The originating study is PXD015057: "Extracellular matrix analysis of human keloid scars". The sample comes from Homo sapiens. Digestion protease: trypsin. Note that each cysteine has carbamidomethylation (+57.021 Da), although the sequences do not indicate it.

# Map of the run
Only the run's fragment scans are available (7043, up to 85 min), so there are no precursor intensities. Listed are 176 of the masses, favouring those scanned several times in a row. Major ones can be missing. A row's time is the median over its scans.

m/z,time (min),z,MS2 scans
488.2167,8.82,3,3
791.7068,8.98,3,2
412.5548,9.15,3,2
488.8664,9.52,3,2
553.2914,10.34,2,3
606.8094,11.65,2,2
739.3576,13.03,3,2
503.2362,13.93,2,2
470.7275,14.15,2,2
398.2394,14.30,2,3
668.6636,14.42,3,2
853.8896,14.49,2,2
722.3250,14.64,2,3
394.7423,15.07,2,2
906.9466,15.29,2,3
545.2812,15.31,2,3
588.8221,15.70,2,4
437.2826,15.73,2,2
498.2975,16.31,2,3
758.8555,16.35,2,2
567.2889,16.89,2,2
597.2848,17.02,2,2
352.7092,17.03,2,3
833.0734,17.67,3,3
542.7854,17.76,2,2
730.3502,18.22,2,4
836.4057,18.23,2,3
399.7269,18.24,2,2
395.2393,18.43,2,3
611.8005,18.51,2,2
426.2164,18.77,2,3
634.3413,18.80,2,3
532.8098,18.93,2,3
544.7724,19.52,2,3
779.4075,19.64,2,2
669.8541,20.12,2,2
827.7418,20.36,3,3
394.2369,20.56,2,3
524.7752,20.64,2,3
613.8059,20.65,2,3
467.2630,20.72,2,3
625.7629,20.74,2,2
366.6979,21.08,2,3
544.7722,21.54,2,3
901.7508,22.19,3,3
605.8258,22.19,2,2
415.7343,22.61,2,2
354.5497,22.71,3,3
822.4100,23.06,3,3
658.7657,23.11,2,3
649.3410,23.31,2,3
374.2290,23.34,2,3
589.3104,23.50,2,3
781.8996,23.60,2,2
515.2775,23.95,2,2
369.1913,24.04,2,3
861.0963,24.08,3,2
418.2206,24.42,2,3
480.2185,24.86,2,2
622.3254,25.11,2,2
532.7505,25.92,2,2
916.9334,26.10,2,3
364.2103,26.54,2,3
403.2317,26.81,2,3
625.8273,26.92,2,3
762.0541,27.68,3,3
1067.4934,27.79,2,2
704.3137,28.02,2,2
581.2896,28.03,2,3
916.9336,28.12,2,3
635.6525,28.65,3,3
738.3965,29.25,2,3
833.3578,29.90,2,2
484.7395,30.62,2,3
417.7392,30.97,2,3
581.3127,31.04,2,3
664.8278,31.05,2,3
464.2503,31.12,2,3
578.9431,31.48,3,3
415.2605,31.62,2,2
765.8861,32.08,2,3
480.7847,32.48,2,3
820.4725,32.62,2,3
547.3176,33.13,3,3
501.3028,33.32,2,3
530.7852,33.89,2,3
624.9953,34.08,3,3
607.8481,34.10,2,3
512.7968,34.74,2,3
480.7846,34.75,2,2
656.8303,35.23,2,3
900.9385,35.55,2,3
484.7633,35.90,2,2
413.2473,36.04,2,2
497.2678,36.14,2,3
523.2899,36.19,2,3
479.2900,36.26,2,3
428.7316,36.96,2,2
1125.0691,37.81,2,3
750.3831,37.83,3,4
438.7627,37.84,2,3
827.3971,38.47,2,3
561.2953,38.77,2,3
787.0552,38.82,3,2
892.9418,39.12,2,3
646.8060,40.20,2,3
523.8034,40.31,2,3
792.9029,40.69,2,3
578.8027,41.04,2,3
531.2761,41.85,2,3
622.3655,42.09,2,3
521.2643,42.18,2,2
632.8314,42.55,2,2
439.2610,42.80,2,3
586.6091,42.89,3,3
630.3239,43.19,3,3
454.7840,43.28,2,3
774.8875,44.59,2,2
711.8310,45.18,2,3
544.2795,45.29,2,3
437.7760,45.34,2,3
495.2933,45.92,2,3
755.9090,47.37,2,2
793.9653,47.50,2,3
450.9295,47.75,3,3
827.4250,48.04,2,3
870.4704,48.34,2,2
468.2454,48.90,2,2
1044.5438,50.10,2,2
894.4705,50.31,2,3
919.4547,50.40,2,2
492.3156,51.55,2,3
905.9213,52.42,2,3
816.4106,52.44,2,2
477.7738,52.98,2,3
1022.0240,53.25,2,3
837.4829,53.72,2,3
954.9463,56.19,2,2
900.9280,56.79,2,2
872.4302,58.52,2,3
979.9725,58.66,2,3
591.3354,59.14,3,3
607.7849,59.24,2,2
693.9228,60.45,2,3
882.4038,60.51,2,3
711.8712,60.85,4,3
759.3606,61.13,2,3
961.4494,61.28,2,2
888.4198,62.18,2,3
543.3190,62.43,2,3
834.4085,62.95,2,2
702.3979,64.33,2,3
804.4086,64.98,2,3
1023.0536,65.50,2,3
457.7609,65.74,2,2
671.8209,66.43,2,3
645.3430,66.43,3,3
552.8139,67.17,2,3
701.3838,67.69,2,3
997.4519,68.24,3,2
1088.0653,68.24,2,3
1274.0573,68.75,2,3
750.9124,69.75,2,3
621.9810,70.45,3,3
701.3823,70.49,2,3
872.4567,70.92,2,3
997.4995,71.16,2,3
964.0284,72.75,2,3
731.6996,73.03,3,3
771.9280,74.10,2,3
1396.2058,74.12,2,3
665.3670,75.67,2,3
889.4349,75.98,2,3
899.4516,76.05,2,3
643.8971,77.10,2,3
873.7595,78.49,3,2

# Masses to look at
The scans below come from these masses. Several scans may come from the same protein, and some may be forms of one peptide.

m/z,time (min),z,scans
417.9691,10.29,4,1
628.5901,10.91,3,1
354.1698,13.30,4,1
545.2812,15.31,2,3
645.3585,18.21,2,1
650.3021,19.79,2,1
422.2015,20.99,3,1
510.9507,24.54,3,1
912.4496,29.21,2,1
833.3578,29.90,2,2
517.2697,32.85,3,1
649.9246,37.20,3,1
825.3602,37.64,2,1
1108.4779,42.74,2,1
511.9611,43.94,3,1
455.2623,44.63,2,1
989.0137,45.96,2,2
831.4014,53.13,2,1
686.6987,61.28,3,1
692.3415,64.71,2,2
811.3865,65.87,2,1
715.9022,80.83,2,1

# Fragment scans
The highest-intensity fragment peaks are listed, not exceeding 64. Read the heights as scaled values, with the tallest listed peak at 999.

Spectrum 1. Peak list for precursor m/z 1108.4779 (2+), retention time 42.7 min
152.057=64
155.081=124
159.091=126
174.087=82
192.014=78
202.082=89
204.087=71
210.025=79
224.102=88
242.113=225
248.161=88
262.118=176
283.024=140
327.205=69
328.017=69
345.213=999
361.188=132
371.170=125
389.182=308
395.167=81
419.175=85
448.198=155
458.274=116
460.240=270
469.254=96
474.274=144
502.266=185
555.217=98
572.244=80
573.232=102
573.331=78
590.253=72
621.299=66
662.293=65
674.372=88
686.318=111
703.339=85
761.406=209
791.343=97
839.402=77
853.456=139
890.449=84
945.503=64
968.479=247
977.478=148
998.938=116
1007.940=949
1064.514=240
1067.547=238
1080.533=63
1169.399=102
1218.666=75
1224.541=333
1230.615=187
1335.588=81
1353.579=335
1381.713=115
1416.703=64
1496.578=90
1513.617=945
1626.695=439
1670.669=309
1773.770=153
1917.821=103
Candidate: NSPGSFICECSSESTLDPTK
Estimated confidence: 99%
From: Fibrillin-1 (FBN1, P35555)
Marked peaks: 248.161 [y2], 345.213 [y3], 460.240 [y4], 674.372 [y6], 761.406 [y7], 890.449 [y8], 977.478 [y9], 1064.514 [y10], 1224.541 [y11], 1353.579 [y12], 1513.617 [y13], 1626.695 [y14], 1773.770 [y15], 1917.821 [y17], 1007.940 [y18^2], 202.082 [b2], 590.253 [b6], 703.339 [b7], 327.205 [y3-H2O], 1496.578 [y13-NH3], 998.938 [y18-H2O^2], 572.244 [b6-H2O], 573.232 [b6-NH3], 686.318 [b7-NH3], 174.087 [a2], 155.081 [PG internal], 224.102 [SPG-H2O internal], 242.113 [SPG internal], 389.182 [PGSF internal], 502.266 [PGSFI internal], 662.293 [PGSFIC internal]

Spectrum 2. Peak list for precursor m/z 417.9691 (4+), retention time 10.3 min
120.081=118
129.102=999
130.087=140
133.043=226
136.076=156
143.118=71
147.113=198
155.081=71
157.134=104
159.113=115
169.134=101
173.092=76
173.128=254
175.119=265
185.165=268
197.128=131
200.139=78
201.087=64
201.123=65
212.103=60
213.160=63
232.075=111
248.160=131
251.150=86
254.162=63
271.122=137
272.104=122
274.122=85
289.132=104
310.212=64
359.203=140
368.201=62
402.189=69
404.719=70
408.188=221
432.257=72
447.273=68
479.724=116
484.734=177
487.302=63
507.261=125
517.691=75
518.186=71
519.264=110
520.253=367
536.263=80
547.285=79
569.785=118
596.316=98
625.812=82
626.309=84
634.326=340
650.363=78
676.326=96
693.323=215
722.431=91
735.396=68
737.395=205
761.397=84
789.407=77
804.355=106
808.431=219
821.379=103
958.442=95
Candidate: ICKPVLHQGEVCTK
Estimated confidence: 99%
From: Dickkopf-related protein 2 (DKK2, Q9UBU2)
Marked peaks: 147.113 [y1], 248.160 [y2], 408.188 [y3], 507.261 [y4], 693.323 [y6], 821.379 [y7], 958.442 [y8], 479.724 [y8^2], 536.263 [y9^2], 634.326 [y11^2], 519.264 [y13^3], 274.122 [b2], 129.102 [y1-H2O], 130.087 [y1-NH3], 804.355 [y7-NH3], 402.189 [y7-H2O^2], 625.812 [y11-NH3^2], 310.212 [PVL internal], 447.273 [PVLH internal], 133.043 [immonium C(cam)], 626.309 [y11-NH3^2 M+1]

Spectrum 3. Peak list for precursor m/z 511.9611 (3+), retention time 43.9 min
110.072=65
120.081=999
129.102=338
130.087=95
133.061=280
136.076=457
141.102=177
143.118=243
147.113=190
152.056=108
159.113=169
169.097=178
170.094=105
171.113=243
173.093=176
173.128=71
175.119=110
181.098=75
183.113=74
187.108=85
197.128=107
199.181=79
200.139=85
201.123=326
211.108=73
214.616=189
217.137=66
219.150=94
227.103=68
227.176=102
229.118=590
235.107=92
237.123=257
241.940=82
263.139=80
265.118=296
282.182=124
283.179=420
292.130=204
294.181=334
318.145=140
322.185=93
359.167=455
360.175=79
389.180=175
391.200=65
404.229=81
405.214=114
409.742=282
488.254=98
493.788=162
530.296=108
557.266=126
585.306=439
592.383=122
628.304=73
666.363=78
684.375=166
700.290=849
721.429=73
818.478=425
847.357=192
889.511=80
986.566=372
Candidate: VATYLPAPEGLKFK
Estimated confidence: 99%
From: Tenascin (TNC, P24821)
Marked peaks: 147.113 [y1], 294.181 [y2], 592.383 [y5], 721.429 [y6], 818.478 [y7], 409.742 [y7^2], 889.511 [y8], 986.566 [y9], 493.788 [y9^2], 171.113 [b2], 129.102 [y1-H2O], 130.087 [y1-NH3], 530.296 [b5-H2O], 143.118 [a2], 282.182 [LPA internal], 120.081 [immonium F], 136.076 [immonium Y]

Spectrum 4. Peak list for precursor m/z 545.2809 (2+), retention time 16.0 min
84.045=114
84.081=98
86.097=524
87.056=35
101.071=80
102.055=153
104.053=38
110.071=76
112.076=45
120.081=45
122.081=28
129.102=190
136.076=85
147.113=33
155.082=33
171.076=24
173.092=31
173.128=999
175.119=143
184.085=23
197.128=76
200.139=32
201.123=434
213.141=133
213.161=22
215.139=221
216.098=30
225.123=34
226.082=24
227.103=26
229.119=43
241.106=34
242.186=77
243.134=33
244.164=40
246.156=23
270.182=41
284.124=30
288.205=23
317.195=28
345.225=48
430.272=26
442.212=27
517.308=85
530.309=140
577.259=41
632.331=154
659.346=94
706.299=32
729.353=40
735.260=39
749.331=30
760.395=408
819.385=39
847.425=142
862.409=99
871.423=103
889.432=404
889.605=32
Candidate: SLETENAGLR
Estimated confidence: 90%
From: Prelamin-A/C (LMNA, P02545)
Marked peaks: 175.119 [y1], 288.205 [y2], 345.225 [y3], 530.309 [y5], 659.346 [y6], 760.395 [y7], 889.432 [y8], 201.123 [b2], 871.423 [y8-H2O], 173.128 [a2], 215.139 [LE-CO internal], 225.123 [LE-H2O internal], 243.134 [LE internal], 84.045 [immonium E-H2O], 86.097 [immonium L/I], 87.056 [immonium N], 102.055 [immonium E]

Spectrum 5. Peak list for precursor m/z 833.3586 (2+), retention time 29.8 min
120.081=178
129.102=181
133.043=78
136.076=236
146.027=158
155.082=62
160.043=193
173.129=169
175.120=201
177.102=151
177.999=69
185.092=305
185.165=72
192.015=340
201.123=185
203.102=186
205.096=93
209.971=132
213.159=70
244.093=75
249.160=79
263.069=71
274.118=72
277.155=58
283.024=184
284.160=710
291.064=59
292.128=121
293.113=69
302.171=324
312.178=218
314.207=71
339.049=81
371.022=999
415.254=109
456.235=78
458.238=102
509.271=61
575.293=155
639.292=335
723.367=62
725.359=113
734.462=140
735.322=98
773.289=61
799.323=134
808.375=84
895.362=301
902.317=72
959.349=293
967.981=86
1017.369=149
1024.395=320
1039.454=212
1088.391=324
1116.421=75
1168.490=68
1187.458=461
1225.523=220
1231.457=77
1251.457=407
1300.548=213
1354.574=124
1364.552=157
Candidate: TTVLYECCPGYM[+15.9949]R
Estimated confidence: 98%
From: Periostin (POSTN, Q15063)
Marked peaks: 175.120 [y1], 639.292 [y5], 799.323 [y6], 959.349 [y7], 1088.391 [y8], 1251.457 [y9], 1364.552 [y10], 203.102 [b2], 302.171 [b3], 415.254 [b4], 575.293 [y5-CH4SO], 735.322 [y6-CH4SO], 1024.395 [y8-CH4SO], 1187.458 [y9-CH4SO], 1300.548 [y10-CH4SO], 185.092 [b2-H2O], 284.160 [b3-H2O], 314.207 [TVL internal], 133.043 [immonium C(cam)], 136.076 [immonium Y]

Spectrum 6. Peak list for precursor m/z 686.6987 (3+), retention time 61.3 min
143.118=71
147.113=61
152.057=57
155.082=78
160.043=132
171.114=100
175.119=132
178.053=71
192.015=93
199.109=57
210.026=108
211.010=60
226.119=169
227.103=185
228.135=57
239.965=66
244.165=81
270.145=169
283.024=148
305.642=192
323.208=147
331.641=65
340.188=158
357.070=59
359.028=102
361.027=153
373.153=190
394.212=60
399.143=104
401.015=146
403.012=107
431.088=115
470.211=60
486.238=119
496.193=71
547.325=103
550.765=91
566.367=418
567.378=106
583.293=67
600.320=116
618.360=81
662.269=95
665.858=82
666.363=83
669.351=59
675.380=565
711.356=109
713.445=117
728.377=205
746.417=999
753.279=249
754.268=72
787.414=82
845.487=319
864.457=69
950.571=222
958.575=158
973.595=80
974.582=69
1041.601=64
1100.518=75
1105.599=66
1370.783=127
Candidate: VAMANIQPQM[+15.9949]LVAGATSIAR
Estimated confidence: 99%
From: Vinculin (VCL, P18206)
Marked peaks: 175.119 [y1], 547.325 [y5], 618.360 [y6], 675.380 [y7], 746.417 [y8], 845.487 [y9], 958.575 [y10], 1105.599 [y11], 665.858 [y13^2], 171.114 [b2], 600.320 [b6], 728.377 [b7], 1100.518 [b10], 1041.601 [y11-CH4SO], 470.211 [b5-NH3], 583.293 [b6-NH3], 711.356 [b7-NH3], 143.118 [a2], 228.135 [VAG internal], 373.153 [PQM[+15.9949] internal], 486.238 [PQM[+15.9949]L internal], 666.363 [y13^2 M+1]

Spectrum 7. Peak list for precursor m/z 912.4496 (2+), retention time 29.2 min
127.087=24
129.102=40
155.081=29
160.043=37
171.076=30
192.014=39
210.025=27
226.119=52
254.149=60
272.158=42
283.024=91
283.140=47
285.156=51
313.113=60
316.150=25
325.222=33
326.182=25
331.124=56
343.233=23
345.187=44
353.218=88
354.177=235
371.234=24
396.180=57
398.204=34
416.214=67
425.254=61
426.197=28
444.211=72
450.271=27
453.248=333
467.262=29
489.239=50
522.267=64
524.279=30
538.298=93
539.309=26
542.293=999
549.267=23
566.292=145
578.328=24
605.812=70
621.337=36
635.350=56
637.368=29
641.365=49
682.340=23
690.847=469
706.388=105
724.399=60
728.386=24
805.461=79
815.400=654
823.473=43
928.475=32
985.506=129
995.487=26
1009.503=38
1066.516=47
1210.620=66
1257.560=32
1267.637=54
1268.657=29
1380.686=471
Candidate: GDTGLP[+15.9949]GPQGIP[+15.9949]GGVGSP[+15.9949]GR
Estimated confidence: 40%
From: Collagen alpha-1(XIV) chain (COL14A1, Q05707), if the peptide is right
Marked peaks: 345.187 [y3], 489.239 [y5], 815.400 [y9], 985.506 [y11], 1210.620 [y13], 605.812 [y13^2], 1267.637 [y14], 1380.686 [y15], 690.847 [y15^2], 331.124 [b4], 444.211 [b5], 1009.503 [b11], 313.113 [b4-H2O], 426.197 [b5-H2O], 416.214 [a5], 254.149 [TGL-H2O internal], 272.158 [TGL internal], 283.140 [GPQ internal], 566.292 [P[+15.9949]GPQGI internal]

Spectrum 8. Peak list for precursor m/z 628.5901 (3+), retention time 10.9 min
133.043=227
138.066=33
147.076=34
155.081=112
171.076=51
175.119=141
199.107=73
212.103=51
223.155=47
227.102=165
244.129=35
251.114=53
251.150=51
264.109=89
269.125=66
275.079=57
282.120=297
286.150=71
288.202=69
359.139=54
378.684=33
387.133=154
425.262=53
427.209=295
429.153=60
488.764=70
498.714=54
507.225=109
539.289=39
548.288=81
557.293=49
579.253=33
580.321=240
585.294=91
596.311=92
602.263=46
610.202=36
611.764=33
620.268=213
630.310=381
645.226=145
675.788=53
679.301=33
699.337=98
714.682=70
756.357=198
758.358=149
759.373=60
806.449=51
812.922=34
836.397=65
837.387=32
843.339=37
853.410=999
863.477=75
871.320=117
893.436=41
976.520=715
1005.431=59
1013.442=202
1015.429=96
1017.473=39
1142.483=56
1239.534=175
Candidate: GPNCSEPECPGNCHLR
Estimated confidence: 99%
From: Tenascin (TNC, P24821)
Marked peaks: 175.119 [y1], 288.202 [y2], 425.262 [y3], 585.294 [y4], 699.337 [y5], 756.357 [y6], 378.684 [y6^2], 853.410 [y7], 427.209 [y7^2], 1013.442 [y8], 507.225 [y8^2], 1142.483 [y9], 1239.534 [y10], 620.268 [y10^2], 155.081 [b2], 269.125 [b3], 429.153 [b4], 645.226 [b6], 871.320 [b8], 498.714 [y8-NH3^2], 611.764 [y10-NH3^2], 675.788 [y11-H2O^2], 251.114 [b3-H2O], 199.107 [EP-CO internal], 212.103 [PN internal], 223.155 [HL-CO internal], 227.102 [EP internal], 251.150 [HL internal], 275.079 [NC internal], 387.133 [PEC internal], 679.301 [PGNCHL internal], 133.043 [immonium C(cam)]

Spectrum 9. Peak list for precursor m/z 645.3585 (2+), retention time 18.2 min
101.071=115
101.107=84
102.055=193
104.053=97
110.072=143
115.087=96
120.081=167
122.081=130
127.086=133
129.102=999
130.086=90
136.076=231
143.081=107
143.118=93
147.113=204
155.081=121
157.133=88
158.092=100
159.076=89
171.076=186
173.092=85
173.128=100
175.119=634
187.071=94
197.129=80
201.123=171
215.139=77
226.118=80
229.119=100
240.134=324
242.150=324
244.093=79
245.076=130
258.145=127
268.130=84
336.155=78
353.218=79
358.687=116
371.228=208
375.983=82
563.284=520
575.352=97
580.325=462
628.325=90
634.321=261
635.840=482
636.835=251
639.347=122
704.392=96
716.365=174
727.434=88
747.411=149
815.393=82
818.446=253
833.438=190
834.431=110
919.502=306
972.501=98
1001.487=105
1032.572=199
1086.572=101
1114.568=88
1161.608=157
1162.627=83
Candidate: KELQSNKESVK
Estimated confidence: 99%
From: Golgin subfamily B member 1 (GOLGB1, Q14789)
Marked peaks: 147.113 [y1], 704.392 [y6], 1032.572 [y9], 1161.608 [y10], 258.145 [b2], 371.228 [b3], 129.102 [y1-H2O], 130.086 [y1-NH3], 240.134 [b2-H2O], 353.218 [b3-H2O], 101.107 [a1], 101.071 [immonium Q], 102.055 [immonium E]

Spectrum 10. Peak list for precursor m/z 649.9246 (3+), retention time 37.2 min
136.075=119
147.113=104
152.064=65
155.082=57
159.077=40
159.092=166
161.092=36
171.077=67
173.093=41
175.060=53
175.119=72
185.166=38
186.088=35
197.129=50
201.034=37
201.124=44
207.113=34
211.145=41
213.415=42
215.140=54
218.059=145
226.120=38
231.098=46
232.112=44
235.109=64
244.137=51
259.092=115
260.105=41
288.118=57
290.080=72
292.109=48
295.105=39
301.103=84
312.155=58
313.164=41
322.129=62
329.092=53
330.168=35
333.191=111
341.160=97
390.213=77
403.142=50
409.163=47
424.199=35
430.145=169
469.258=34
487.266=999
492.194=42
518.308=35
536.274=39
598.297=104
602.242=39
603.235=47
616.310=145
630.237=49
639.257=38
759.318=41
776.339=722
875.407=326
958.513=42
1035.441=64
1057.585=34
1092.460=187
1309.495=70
Candidate: GN[+0.9840]FSTEGCGCVCEPGWK with an M+2 precursor
Estimated confidence: 90%
From: Tenascin (TNC, P24821)
Marked peaks: 147.113 [y1], 333.191 [y2], 390.213 [y3], 487.266 [y4], 244.137 [y4^2], 616.310 [y5], 776.339 [y6], 875.407 [y7], 1035.441 [y8], 1092.460 [y9], 469.258 [y4-H2O], 598.297 [y5-H2O], 759.318 [y6-NH3], 155.082 [PG internal], 207.113 [FS-CO internal], 218.059 [GC internal], 231.098 [TE internal], 232.112 [CV-CO internal], 235.109 [FS internal], 260.105 [CV internal], 288.118 [TEG internal], 290.080 [CE internal], 341.160 [PGW internal], 159.092 [immonium W]

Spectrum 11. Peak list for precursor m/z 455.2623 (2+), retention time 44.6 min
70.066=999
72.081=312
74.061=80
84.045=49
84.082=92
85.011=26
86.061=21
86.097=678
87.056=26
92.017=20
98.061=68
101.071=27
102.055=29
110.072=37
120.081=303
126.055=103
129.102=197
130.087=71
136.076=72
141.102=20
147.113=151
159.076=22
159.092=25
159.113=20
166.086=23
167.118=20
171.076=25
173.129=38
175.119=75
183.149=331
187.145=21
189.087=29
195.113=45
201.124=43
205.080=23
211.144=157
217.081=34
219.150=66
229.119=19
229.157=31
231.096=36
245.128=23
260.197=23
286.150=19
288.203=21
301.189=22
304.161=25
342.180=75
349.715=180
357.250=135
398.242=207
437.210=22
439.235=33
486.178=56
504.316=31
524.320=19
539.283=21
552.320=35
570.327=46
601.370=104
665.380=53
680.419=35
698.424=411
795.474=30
Candidate: NPKTAGPPK
Estimated confidence: 98%
From: Peregrin (BRPF1, P55201)
Marked peaks: 147.113 [y1], 398.242 [y4], 570.327 [y6], 698.424 [y7], 349.715 [y7^2], 795.474 [y8], 129.102 [y1-H2O], 130.087 [y1-NH3], 552.320 [y6-H2O], 680.419 [y7-H2O], 87.056 [a1], 301.189 [KTA internal], 70.066 [immonium P], 74.061 [immonium T], 84.082 [immonium K-NH3]

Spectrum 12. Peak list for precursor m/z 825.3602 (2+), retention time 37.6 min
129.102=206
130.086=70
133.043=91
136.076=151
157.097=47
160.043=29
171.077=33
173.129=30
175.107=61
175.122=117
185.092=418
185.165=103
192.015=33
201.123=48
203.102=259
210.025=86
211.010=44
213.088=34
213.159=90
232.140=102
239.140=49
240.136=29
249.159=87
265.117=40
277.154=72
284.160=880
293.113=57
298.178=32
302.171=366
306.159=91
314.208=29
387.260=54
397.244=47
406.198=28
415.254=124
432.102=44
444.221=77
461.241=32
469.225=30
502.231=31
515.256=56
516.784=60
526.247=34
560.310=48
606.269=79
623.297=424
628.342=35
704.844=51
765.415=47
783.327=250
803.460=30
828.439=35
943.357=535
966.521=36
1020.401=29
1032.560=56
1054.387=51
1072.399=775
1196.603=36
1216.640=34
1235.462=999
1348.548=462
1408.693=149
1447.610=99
Compared with scan 5, this peptide measures about 16.00 Da lighter. The peaks in common include scan 5's b2, b3 and b4. Moved by the same mass: that scan's y5 to 623.297, y6 to 783.327, y7 to 943.357, y8 to 1072.399, y9 to 1235.462.
Candidate: TTVLYECCPGYMR
Estimated confidence: 99%
From: Periostin (POSTN, Q15063)
Marked peaks: 306.159 [y2], 469.225 [y3], 526.247 [y4], 623.297 [y5], 783.327 [y6], 943.357 [y7], 1072.399 [y8], 1235.462 [y9], 1348.548 [y10], 1447.610 [y11], 203.102 [b2], 302.171 [b3], 415.254 [b4], 606.269 [y5-NH3], 1054.387 [y8-H2O], 185.092 [b2-H2O], 284.160 [b3-H2O], 397.244 [b4-H2O], 560.310 [b5-H2O], 175.107 [a2], 387.260 [a4], 173.129 [TV-CO internal], 185.165 [VL-CO internal], 201.123 [TV internal], 213.159 [VL internal], 249.159 [LY-CO internal], 265.117 [YE-CO internal], 277.154 [LY internal], 293.113 [YE internal], 314.208 [TVL internal], 406.198 [LYE internal], 133.043 [immonium C(cam)], 136.076 [immonium Y]

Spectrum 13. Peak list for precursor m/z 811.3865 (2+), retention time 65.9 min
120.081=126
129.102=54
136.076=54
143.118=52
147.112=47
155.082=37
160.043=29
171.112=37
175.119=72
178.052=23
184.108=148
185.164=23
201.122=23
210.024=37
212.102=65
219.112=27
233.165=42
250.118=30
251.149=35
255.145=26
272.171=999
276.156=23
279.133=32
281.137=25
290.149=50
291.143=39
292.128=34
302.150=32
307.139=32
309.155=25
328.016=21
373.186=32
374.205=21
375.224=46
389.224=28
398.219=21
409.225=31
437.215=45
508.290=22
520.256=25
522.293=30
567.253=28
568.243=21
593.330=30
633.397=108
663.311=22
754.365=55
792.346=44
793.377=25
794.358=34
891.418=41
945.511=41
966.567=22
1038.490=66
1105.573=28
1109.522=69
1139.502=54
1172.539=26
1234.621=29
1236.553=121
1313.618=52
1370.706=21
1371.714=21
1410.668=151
Candidate: NPPGFAFVEFEDPR
Estimated confidence: 99%
From: Serine/arginine-rich splicing factor 7 (SRSF7, Q16629) (or a close relative)
Marked peaks: 175.119 [y1], 272.171 [y2], 663.311 [y5], 792.346 [y6], 891.418 [y7], 1038.490 [y8], 1109.522 [y9], 1313.618 [y11], 1410.668 [y12], 754.365 [y13^2], 212.102 [b2], 309.155 [b3], 255.145 [y2-NH3], 291.143 [b3-H2O], 292.128 [b3-NH3], 567.253 [b6-NH3], 184.108 [a2], 155.082 [PG internal], 219.112 [FA internal], 302.150 [PGF internal], 373.186 [PGFA internal], 520.256 [PGFAF internal], 120.081 [immonium F]

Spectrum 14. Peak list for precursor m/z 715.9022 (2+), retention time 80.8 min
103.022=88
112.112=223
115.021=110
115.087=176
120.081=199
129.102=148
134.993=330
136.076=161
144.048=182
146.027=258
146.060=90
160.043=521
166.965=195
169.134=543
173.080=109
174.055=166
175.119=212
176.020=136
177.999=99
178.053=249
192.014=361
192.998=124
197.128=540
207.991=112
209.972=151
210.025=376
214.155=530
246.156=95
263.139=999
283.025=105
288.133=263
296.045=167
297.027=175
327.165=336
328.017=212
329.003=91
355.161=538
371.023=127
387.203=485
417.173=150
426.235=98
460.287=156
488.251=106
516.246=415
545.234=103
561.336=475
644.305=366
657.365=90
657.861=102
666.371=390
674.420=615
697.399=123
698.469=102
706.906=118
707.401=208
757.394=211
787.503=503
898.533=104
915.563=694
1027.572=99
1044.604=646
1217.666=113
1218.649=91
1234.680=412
Candidate: VGMVQELLRMVR
Estimated confidence: 99%
From: Leucine-rich repeat-containing protein 75A (LRRC75A, Q8NAA5)
Marked peaks: 175.119 [y1], 561.336 [y4], 674.420 [y5], 787.503 [y6], 1044.604 [y8], 666.371 [y11^2], 288.133 [b3], 387.203 [b4], 644.305 [b6], 757.394 [b7], 898.533 [y7-H2O], 1027.572 [y8-NH3], 657.365 [y11-H2O^2], 657.861 [y11-NH3^2], 129.102 [a2], 706.906 [precursor-H2O^2], 707.401 [precursor-NH3^2]

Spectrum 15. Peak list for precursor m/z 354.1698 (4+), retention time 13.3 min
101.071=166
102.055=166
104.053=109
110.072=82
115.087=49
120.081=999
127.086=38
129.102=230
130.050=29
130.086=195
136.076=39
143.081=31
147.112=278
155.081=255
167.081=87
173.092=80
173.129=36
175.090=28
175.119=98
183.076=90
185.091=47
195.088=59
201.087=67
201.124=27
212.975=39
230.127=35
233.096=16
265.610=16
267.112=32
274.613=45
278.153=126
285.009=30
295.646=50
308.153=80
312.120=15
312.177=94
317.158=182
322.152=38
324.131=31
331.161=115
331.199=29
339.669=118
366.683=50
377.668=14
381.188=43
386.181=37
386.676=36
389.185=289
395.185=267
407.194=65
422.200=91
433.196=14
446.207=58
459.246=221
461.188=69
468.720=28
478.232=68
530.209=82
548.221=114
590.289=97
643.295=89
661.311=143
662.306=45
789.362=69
Candidate: GHEHSIQFAEMK
Estimated confidence: 99%
From: Tenascin (TNC, P24821)
Marked peaks: 147.112 [y1], 278.153 [y2], 407.194 [y3], 478.232 [y4], 195.088 [b2], 324.131 [b3], 461.188 [b4], 548.221 [b5], 274.613 [b5^2], 661.311 [b6], 331.161 [b6^2], 789.362 [b7], 395.185 [b7^2], 468.720 [b8^2], 129.102 [y1-H2O], 130.086 [y1-NH3], 389.185 [y3-H2O], 530.209 [b5-H2O], 265.610 [b5-H2O^2], 643.295 [b6-H2O], 322.152 [b6-H2O^2], 386.181 [b7-H2O^2], 386.676 [b7-NH3^2], 433.196 [a4], 173.092 [AE-CO internal], 173.129 [SI-CO internal], 183.076 [AE-H2O internal], 201.087 [AE internal], 201.124 [SI internal], 101.071 [immonium Q], 102.055 [immonium E], 104.053 [immonium M], 110.072 [immonium H], 120.081 [immonium F]

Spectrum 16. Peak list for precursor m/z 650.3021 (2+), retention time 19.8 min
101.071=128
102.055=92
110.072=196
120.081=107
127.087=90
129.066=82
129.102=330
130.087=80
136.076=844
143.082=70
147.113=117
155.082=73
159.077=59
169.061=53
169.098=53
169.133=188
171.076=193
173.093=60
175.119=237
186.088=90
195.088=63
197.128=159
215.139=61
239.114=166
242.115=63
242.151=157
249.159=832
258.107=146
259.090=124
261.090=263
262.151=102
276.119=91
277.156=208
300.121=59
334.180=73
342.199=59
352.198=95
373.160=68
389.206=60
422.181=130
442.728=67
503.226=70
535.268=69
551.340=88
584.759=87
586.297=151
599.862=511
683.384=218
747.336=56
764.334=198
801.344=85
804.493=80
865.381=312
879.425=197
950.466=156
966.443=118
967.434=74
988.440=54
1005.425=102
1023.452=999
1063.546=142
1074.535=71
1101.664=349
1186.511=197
Candidate: IYGTTDNLCSR
Estimated confidence: 99%
From: Macrophage mannose receptor 1 (MRC1, P22897)
Marked peaks: 175.119 [y1], 262.151 [y2], 422.181 [y3], 535.268 [y4], 764.334 [y6], 865.381 [y7], 966.443 [y8], 1023.452 [y9], 1186.511 [y10], 277.156 [b2], 334.180 [b3], 503.226 [y9-H2O^2], 584.759 [y10-H2O^2], 747.336 [b7-H2O], 249.159 [a2], 159.077 [GT internal], 136.076 [immonium Y]

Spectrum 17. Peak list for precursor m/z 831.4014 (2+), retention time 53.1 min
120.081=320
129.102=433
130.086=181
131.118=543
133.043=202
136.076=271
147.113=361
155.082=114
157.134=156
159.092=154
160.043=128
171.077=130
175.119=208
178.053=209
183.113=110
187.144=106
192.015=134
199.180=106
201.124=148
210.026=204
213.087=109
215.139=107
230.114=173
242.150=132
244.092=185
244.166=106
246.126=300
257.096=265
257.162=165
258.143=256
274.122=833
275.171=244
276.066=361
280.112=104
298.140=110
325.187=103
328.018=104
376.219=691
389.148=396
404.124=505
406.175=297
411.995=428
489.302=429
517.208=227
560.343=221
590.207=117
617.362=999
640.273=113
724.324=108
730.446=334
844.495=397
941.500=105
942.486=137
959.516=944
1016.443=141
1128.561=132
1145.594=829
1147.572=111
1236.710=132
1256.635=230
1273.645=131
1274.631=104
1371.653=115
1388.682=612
Candidate: ICDQWDNLGALTQK
Estimated confidence: 99%
From: Alpha-actinin-1 (ACTN1, P12814)
Marked peaks: 147.113 [y1], 275.171 [y2], 376.219 [y3], 489.302 [y4], 560.343 [y5], 617.362 [y6], 730.446 [y7], 844.495 [y8], 959.516 [y9], 1145.594 [y10], 1273.645 [y11], 1388.682 [y12], 274.122 [b2], 389.148 [b3], 517.208 [b4], 129.102 [y1-H2O], 130.086 [y1-NH3], 257.162 [y2-H2O], 258.143 [y2-NH3], 941.500 [y9-H2O], 942.486 [y9-NH3], 1128.561 [y10-NH3], 1256.635 [y11-NH3], 1371.653 [y12-NH3], 246.126 [a2], 187.144 [LT-CO internal], 215.139 [LT internal], 230.114 [TQ internal], 242.150 [LGA internal], 244.092 [DQ internal], 276.066 [CD internal], 404.124 [CDQ internal], 590.207 [CDQW internal], 133.043 [immonium C(cam)], 159.092 [immonium W]

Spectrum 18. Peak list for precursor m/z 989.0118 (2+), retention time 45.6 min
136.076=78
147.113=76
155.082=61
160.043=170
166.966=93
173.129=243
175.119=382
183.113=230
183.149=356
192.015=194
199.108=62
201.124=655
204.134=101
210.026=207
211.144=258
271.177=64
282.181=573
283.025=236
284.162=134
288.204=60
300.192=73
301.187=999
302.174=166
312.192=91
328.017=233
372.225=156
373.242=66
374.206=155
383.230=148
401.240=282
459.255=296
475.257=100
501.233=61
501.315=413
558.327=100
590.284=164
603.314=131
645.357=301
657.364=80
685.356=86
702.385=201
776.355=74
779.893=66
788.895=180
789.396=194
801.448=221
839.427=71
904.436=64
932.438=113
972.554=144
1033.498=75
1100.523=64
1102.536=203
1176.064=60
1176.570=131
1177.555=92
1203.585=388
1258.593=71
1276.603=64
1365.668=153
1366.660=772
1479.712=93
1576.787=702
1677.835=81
Candidate: VTVTPIYTDGEGVSVSAPGK
Estimated confidence: 99%
From: Collagen alpha-1(XIV) chain (COL14A1, Q05707)
Marked peaks: 147.113 [y1], 204.134 [y2], 301.187 [y3], 372.225 [y4], 459.255 [y5], 558.327 [y6], 645.357 [y7], 801.448 [y9], 1102.536 [y12], 1203.585 [y13], 1366.660 [y14], 1576.787 [y16], 788.895 [y16^2], 1677.835 [y17], 839.427 [y17^2], 201.124 [b2], 300.192 [b3], 401.240 [b4], 1176.570 [b11], 284.162 [y3-NH3], 779.893 [y16-H2O^2], 183.113 [b2-H2O], 282.181 [b3-H2O], 383.230 [b4-H2O], 173.129 [a2], 373.242 [a4], 155.082 [PG internal], 183.149 [PI-CO internal], 199.108 [TP internal], 211.144 [PI internal], 302.174 [TVT internal], 312.192 [TPI internal], 374.206 [PIY internal], 475.257 [TPIY internal], 590.284 [PIYTD internal], 136.076 [immonium Y], 789.396 [y16^2 M+1]

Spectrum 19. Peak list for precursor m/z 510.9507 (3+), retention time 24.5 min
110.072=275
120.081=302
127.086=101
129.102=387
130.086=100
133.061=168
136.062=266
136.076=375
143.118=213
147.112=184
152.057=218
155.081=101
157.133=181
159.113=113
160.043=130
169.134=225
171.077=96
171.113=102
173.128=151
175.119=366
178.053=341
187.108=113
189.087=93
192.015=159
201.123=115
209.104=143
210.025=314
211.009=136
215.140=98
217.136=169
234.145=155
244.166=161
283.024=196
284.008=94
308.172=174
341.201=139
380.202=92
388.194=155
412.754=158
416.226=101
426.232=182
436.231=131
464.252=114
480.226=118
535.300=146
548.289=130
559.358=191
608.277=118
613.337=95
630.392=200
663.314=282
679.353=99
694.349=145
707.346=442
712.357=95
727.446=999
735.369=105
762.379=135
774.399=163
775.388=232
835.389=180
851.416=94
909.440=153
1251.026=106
Candidate: AHVAGVDGPPASVVVR
Estimated confidence: 99%
From: Collagen alpha-1(VII) chain (COL7A1, Q02388)
Marked peaks: 175.119 [y1], 559.358 [y5], 630.392 [y6], 727.446 [y7], 412.754 [y8^2], 209.104 [b2], 308.172 [b3], 436.231 [b5], 535.300 [b6], 707.346 [b8], 679.353 [a8], 110.072 [immonium H]

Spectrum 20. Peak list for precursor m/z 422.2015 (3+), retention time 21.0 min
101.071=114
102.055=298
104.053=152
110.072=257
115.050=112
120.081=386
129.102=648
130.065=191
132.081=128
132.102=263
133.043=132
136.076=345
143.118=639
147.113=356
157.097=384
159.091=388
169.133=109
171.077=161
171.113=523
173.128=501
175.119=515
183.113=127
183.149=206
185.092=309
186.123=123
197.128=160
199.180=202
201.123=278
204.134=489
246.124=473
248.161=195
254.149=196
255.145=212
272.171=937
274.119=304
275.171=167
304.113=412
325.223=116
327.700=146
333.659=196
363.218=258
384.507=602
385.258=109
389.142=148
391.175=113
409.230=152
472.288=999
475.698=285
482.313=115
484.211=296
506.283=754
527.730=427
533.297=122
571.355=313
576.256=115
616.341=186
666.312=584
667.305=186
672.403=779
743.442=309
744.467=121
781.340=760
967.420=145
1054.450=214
Candidate: LPSWDCPHPR
Estimated confidence: 99%
From: CCN family member 5 (CCN5, O76076)
Marked peaks: 175.119 [y1], 272.171 [y2], 409.230 [y3], 506.283 [y4], 666.312 [y5], 333.659 [y5^2], 781.340 [y6], 391.175 [y6^2], 967.420 [y7], 484.211 [y7^2], 1054.450 [y8], 527.730 [y8^2], 576.256 [y9^2], 384.507 [y9^3], 255.145 [y2-NH3], 475.698 [y7-NH3^2], 183.149 [a2], 389.142 [SWD internal], 110.072 [immonium H], 133.043 [immonium C(cam)], 159.091 [immonium W]

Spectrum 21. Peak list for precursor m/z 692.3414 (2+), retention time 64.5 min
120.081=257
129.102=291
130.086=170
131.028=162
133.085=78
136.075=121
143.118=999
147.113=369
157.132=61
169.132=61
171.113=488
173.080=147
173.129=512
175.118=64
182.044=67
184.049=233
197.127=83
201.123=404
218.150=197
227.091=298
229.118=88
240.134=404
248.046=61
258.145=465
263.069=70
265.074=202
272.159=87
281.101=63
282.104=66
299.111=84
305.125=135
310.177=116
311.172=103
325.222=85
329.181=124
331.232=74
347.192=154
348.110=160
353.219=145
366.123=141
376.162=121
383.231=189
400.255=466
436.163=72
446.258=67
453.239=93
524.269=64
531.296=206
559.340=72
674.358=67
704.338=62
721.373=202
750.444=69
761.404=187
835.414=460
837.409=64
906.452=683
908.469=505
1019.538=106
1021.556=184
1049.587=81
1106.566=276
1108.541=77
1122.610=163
Candidate: NM[+15.9949]TLFSDLVAEK
Estimated confidence: 90%
From: Collagen alpha-2(VI) chain (COL6A2, P12110)
Marked peaks: 147.113 [y1], 347.192 [y3], 446.258 [y4], 559.340 [y5], 761.404 [y7], 908.469 [y8], 1021.556 [y9], 1122.610 [y10], 1108.541 [b10], 129.102 [y1-H2O], 130.086 [y1-NH3], 258.145 [y2-H2O], 329.181 [y3-H2O], 120.081 [immonium F]

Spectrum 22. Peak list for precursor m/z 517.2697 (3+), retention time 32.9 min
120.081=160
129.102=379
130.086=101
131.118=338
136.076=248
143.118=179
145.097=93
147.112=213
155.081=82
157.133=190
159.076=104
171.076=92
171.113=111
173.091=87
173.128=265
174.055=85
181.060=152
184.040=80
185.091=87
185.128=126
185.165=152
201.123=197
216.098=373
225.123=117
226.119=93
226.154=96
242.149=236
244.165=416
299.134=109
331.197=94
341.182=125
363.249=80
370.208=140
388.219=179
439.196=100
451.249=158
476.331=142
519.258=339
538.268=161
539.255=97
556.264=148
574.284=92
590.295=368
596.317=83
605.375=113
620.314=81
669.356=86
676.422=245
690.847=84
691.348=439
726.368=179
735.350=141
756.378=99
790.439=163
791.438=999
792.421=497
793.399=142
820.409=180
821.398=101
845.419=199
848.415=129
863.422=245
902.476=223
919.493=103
Candidate: SQTVSAIATTAMGSPK
Estimated confidence: 99%
From: Tenascin (TNC, P24821)
Marked peaks: 147.112 [y1], 244.165 [y2], 331.197 [y3], 388.219 [y4], 519.258 [y5], 590.295 [y6], 691.348 [y7], 863.422 [y9], 216.098 [b2], 574.284 [b6], 129.102 [y1-H2O], 130.086 [y1-NH3], 226.154 [y2-H2O], 370.208 [y4-H2O], 845.419 [y9-H2O], 299.134 [b3-H2O], 669.356 [b7-H2O]

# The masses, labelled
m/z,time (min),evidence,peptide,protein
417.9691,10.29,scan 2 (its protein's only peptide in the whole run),ICKPVLHQGEVCTK,DKK2 (rests on one peptide)
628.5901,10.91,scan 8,GPNCSEPECPGNCHLR,TNC
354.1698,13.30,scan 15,GHEHSIQFAEMK,TNC
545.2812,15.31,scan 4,SLETENAGLR,LMNA
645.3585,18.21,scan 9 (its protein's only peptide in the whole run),KELQSNKESVK,GOLGB1 (rests on one peptide)
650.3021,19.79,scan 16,IYGTTDNLCSR,MRC1
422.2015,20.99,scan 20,LPSWDCPHPR,CCN5
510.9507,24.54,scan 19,AHVAGVDGPPASVVVR,COL7A1
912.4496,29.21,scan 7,GDTGLP[+15.9949]GPQGIP[+15.9949]GGVGSP[+15.9949]GR (only a guess),"COL14A1, if the peptide is right"
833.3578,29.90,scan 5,TTVLYECCPGYM[+15.9949]R,POSTN
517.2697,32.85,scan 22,SQTVSAIATTAMGSPK,TNC
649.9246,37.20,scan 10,GN[+0.9840]FSTEGCGCVCEPGWK with an M+2 precursor,TNC
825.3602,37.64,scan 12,TTVLYECCPGYMR,POSTN
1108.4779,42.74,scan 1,NSPGSFICECSSESTLDPTK,FBN1
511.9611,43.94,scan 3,VATYLPAPEGLKFK,TNC
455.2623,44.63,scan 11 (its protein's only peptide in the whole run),NPKTAGPPK,BRPF1 (rests on one peptide)
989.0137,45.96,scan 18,VTVTPIYTDGEGVSVSAPGK,COL14A1
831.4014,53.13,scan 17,ICDQWDNLGALTQK,ACTN1
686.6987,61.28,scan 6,VAMANIQPQM[+15.9949]LVAGATSIAR,VCL
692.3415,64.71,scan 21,NM[+15.9949]TLFSDLVAEK,COL6A2
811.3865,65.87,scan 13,NPPGFAFVEFEDPR,SRSF7 (or a close relative)
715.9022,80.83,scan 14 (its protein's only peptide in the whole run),VGMVQELLRMVR,LRRC75A (rests on one peptide)

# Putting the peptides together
- Scans 3, 8, 10, 15 and 22: 5 peptides of Tenascin (TNC, P24821). These scans cover residues 165-197, 708-721, 1699-1714 and 2174-2185 of its 2201 residues.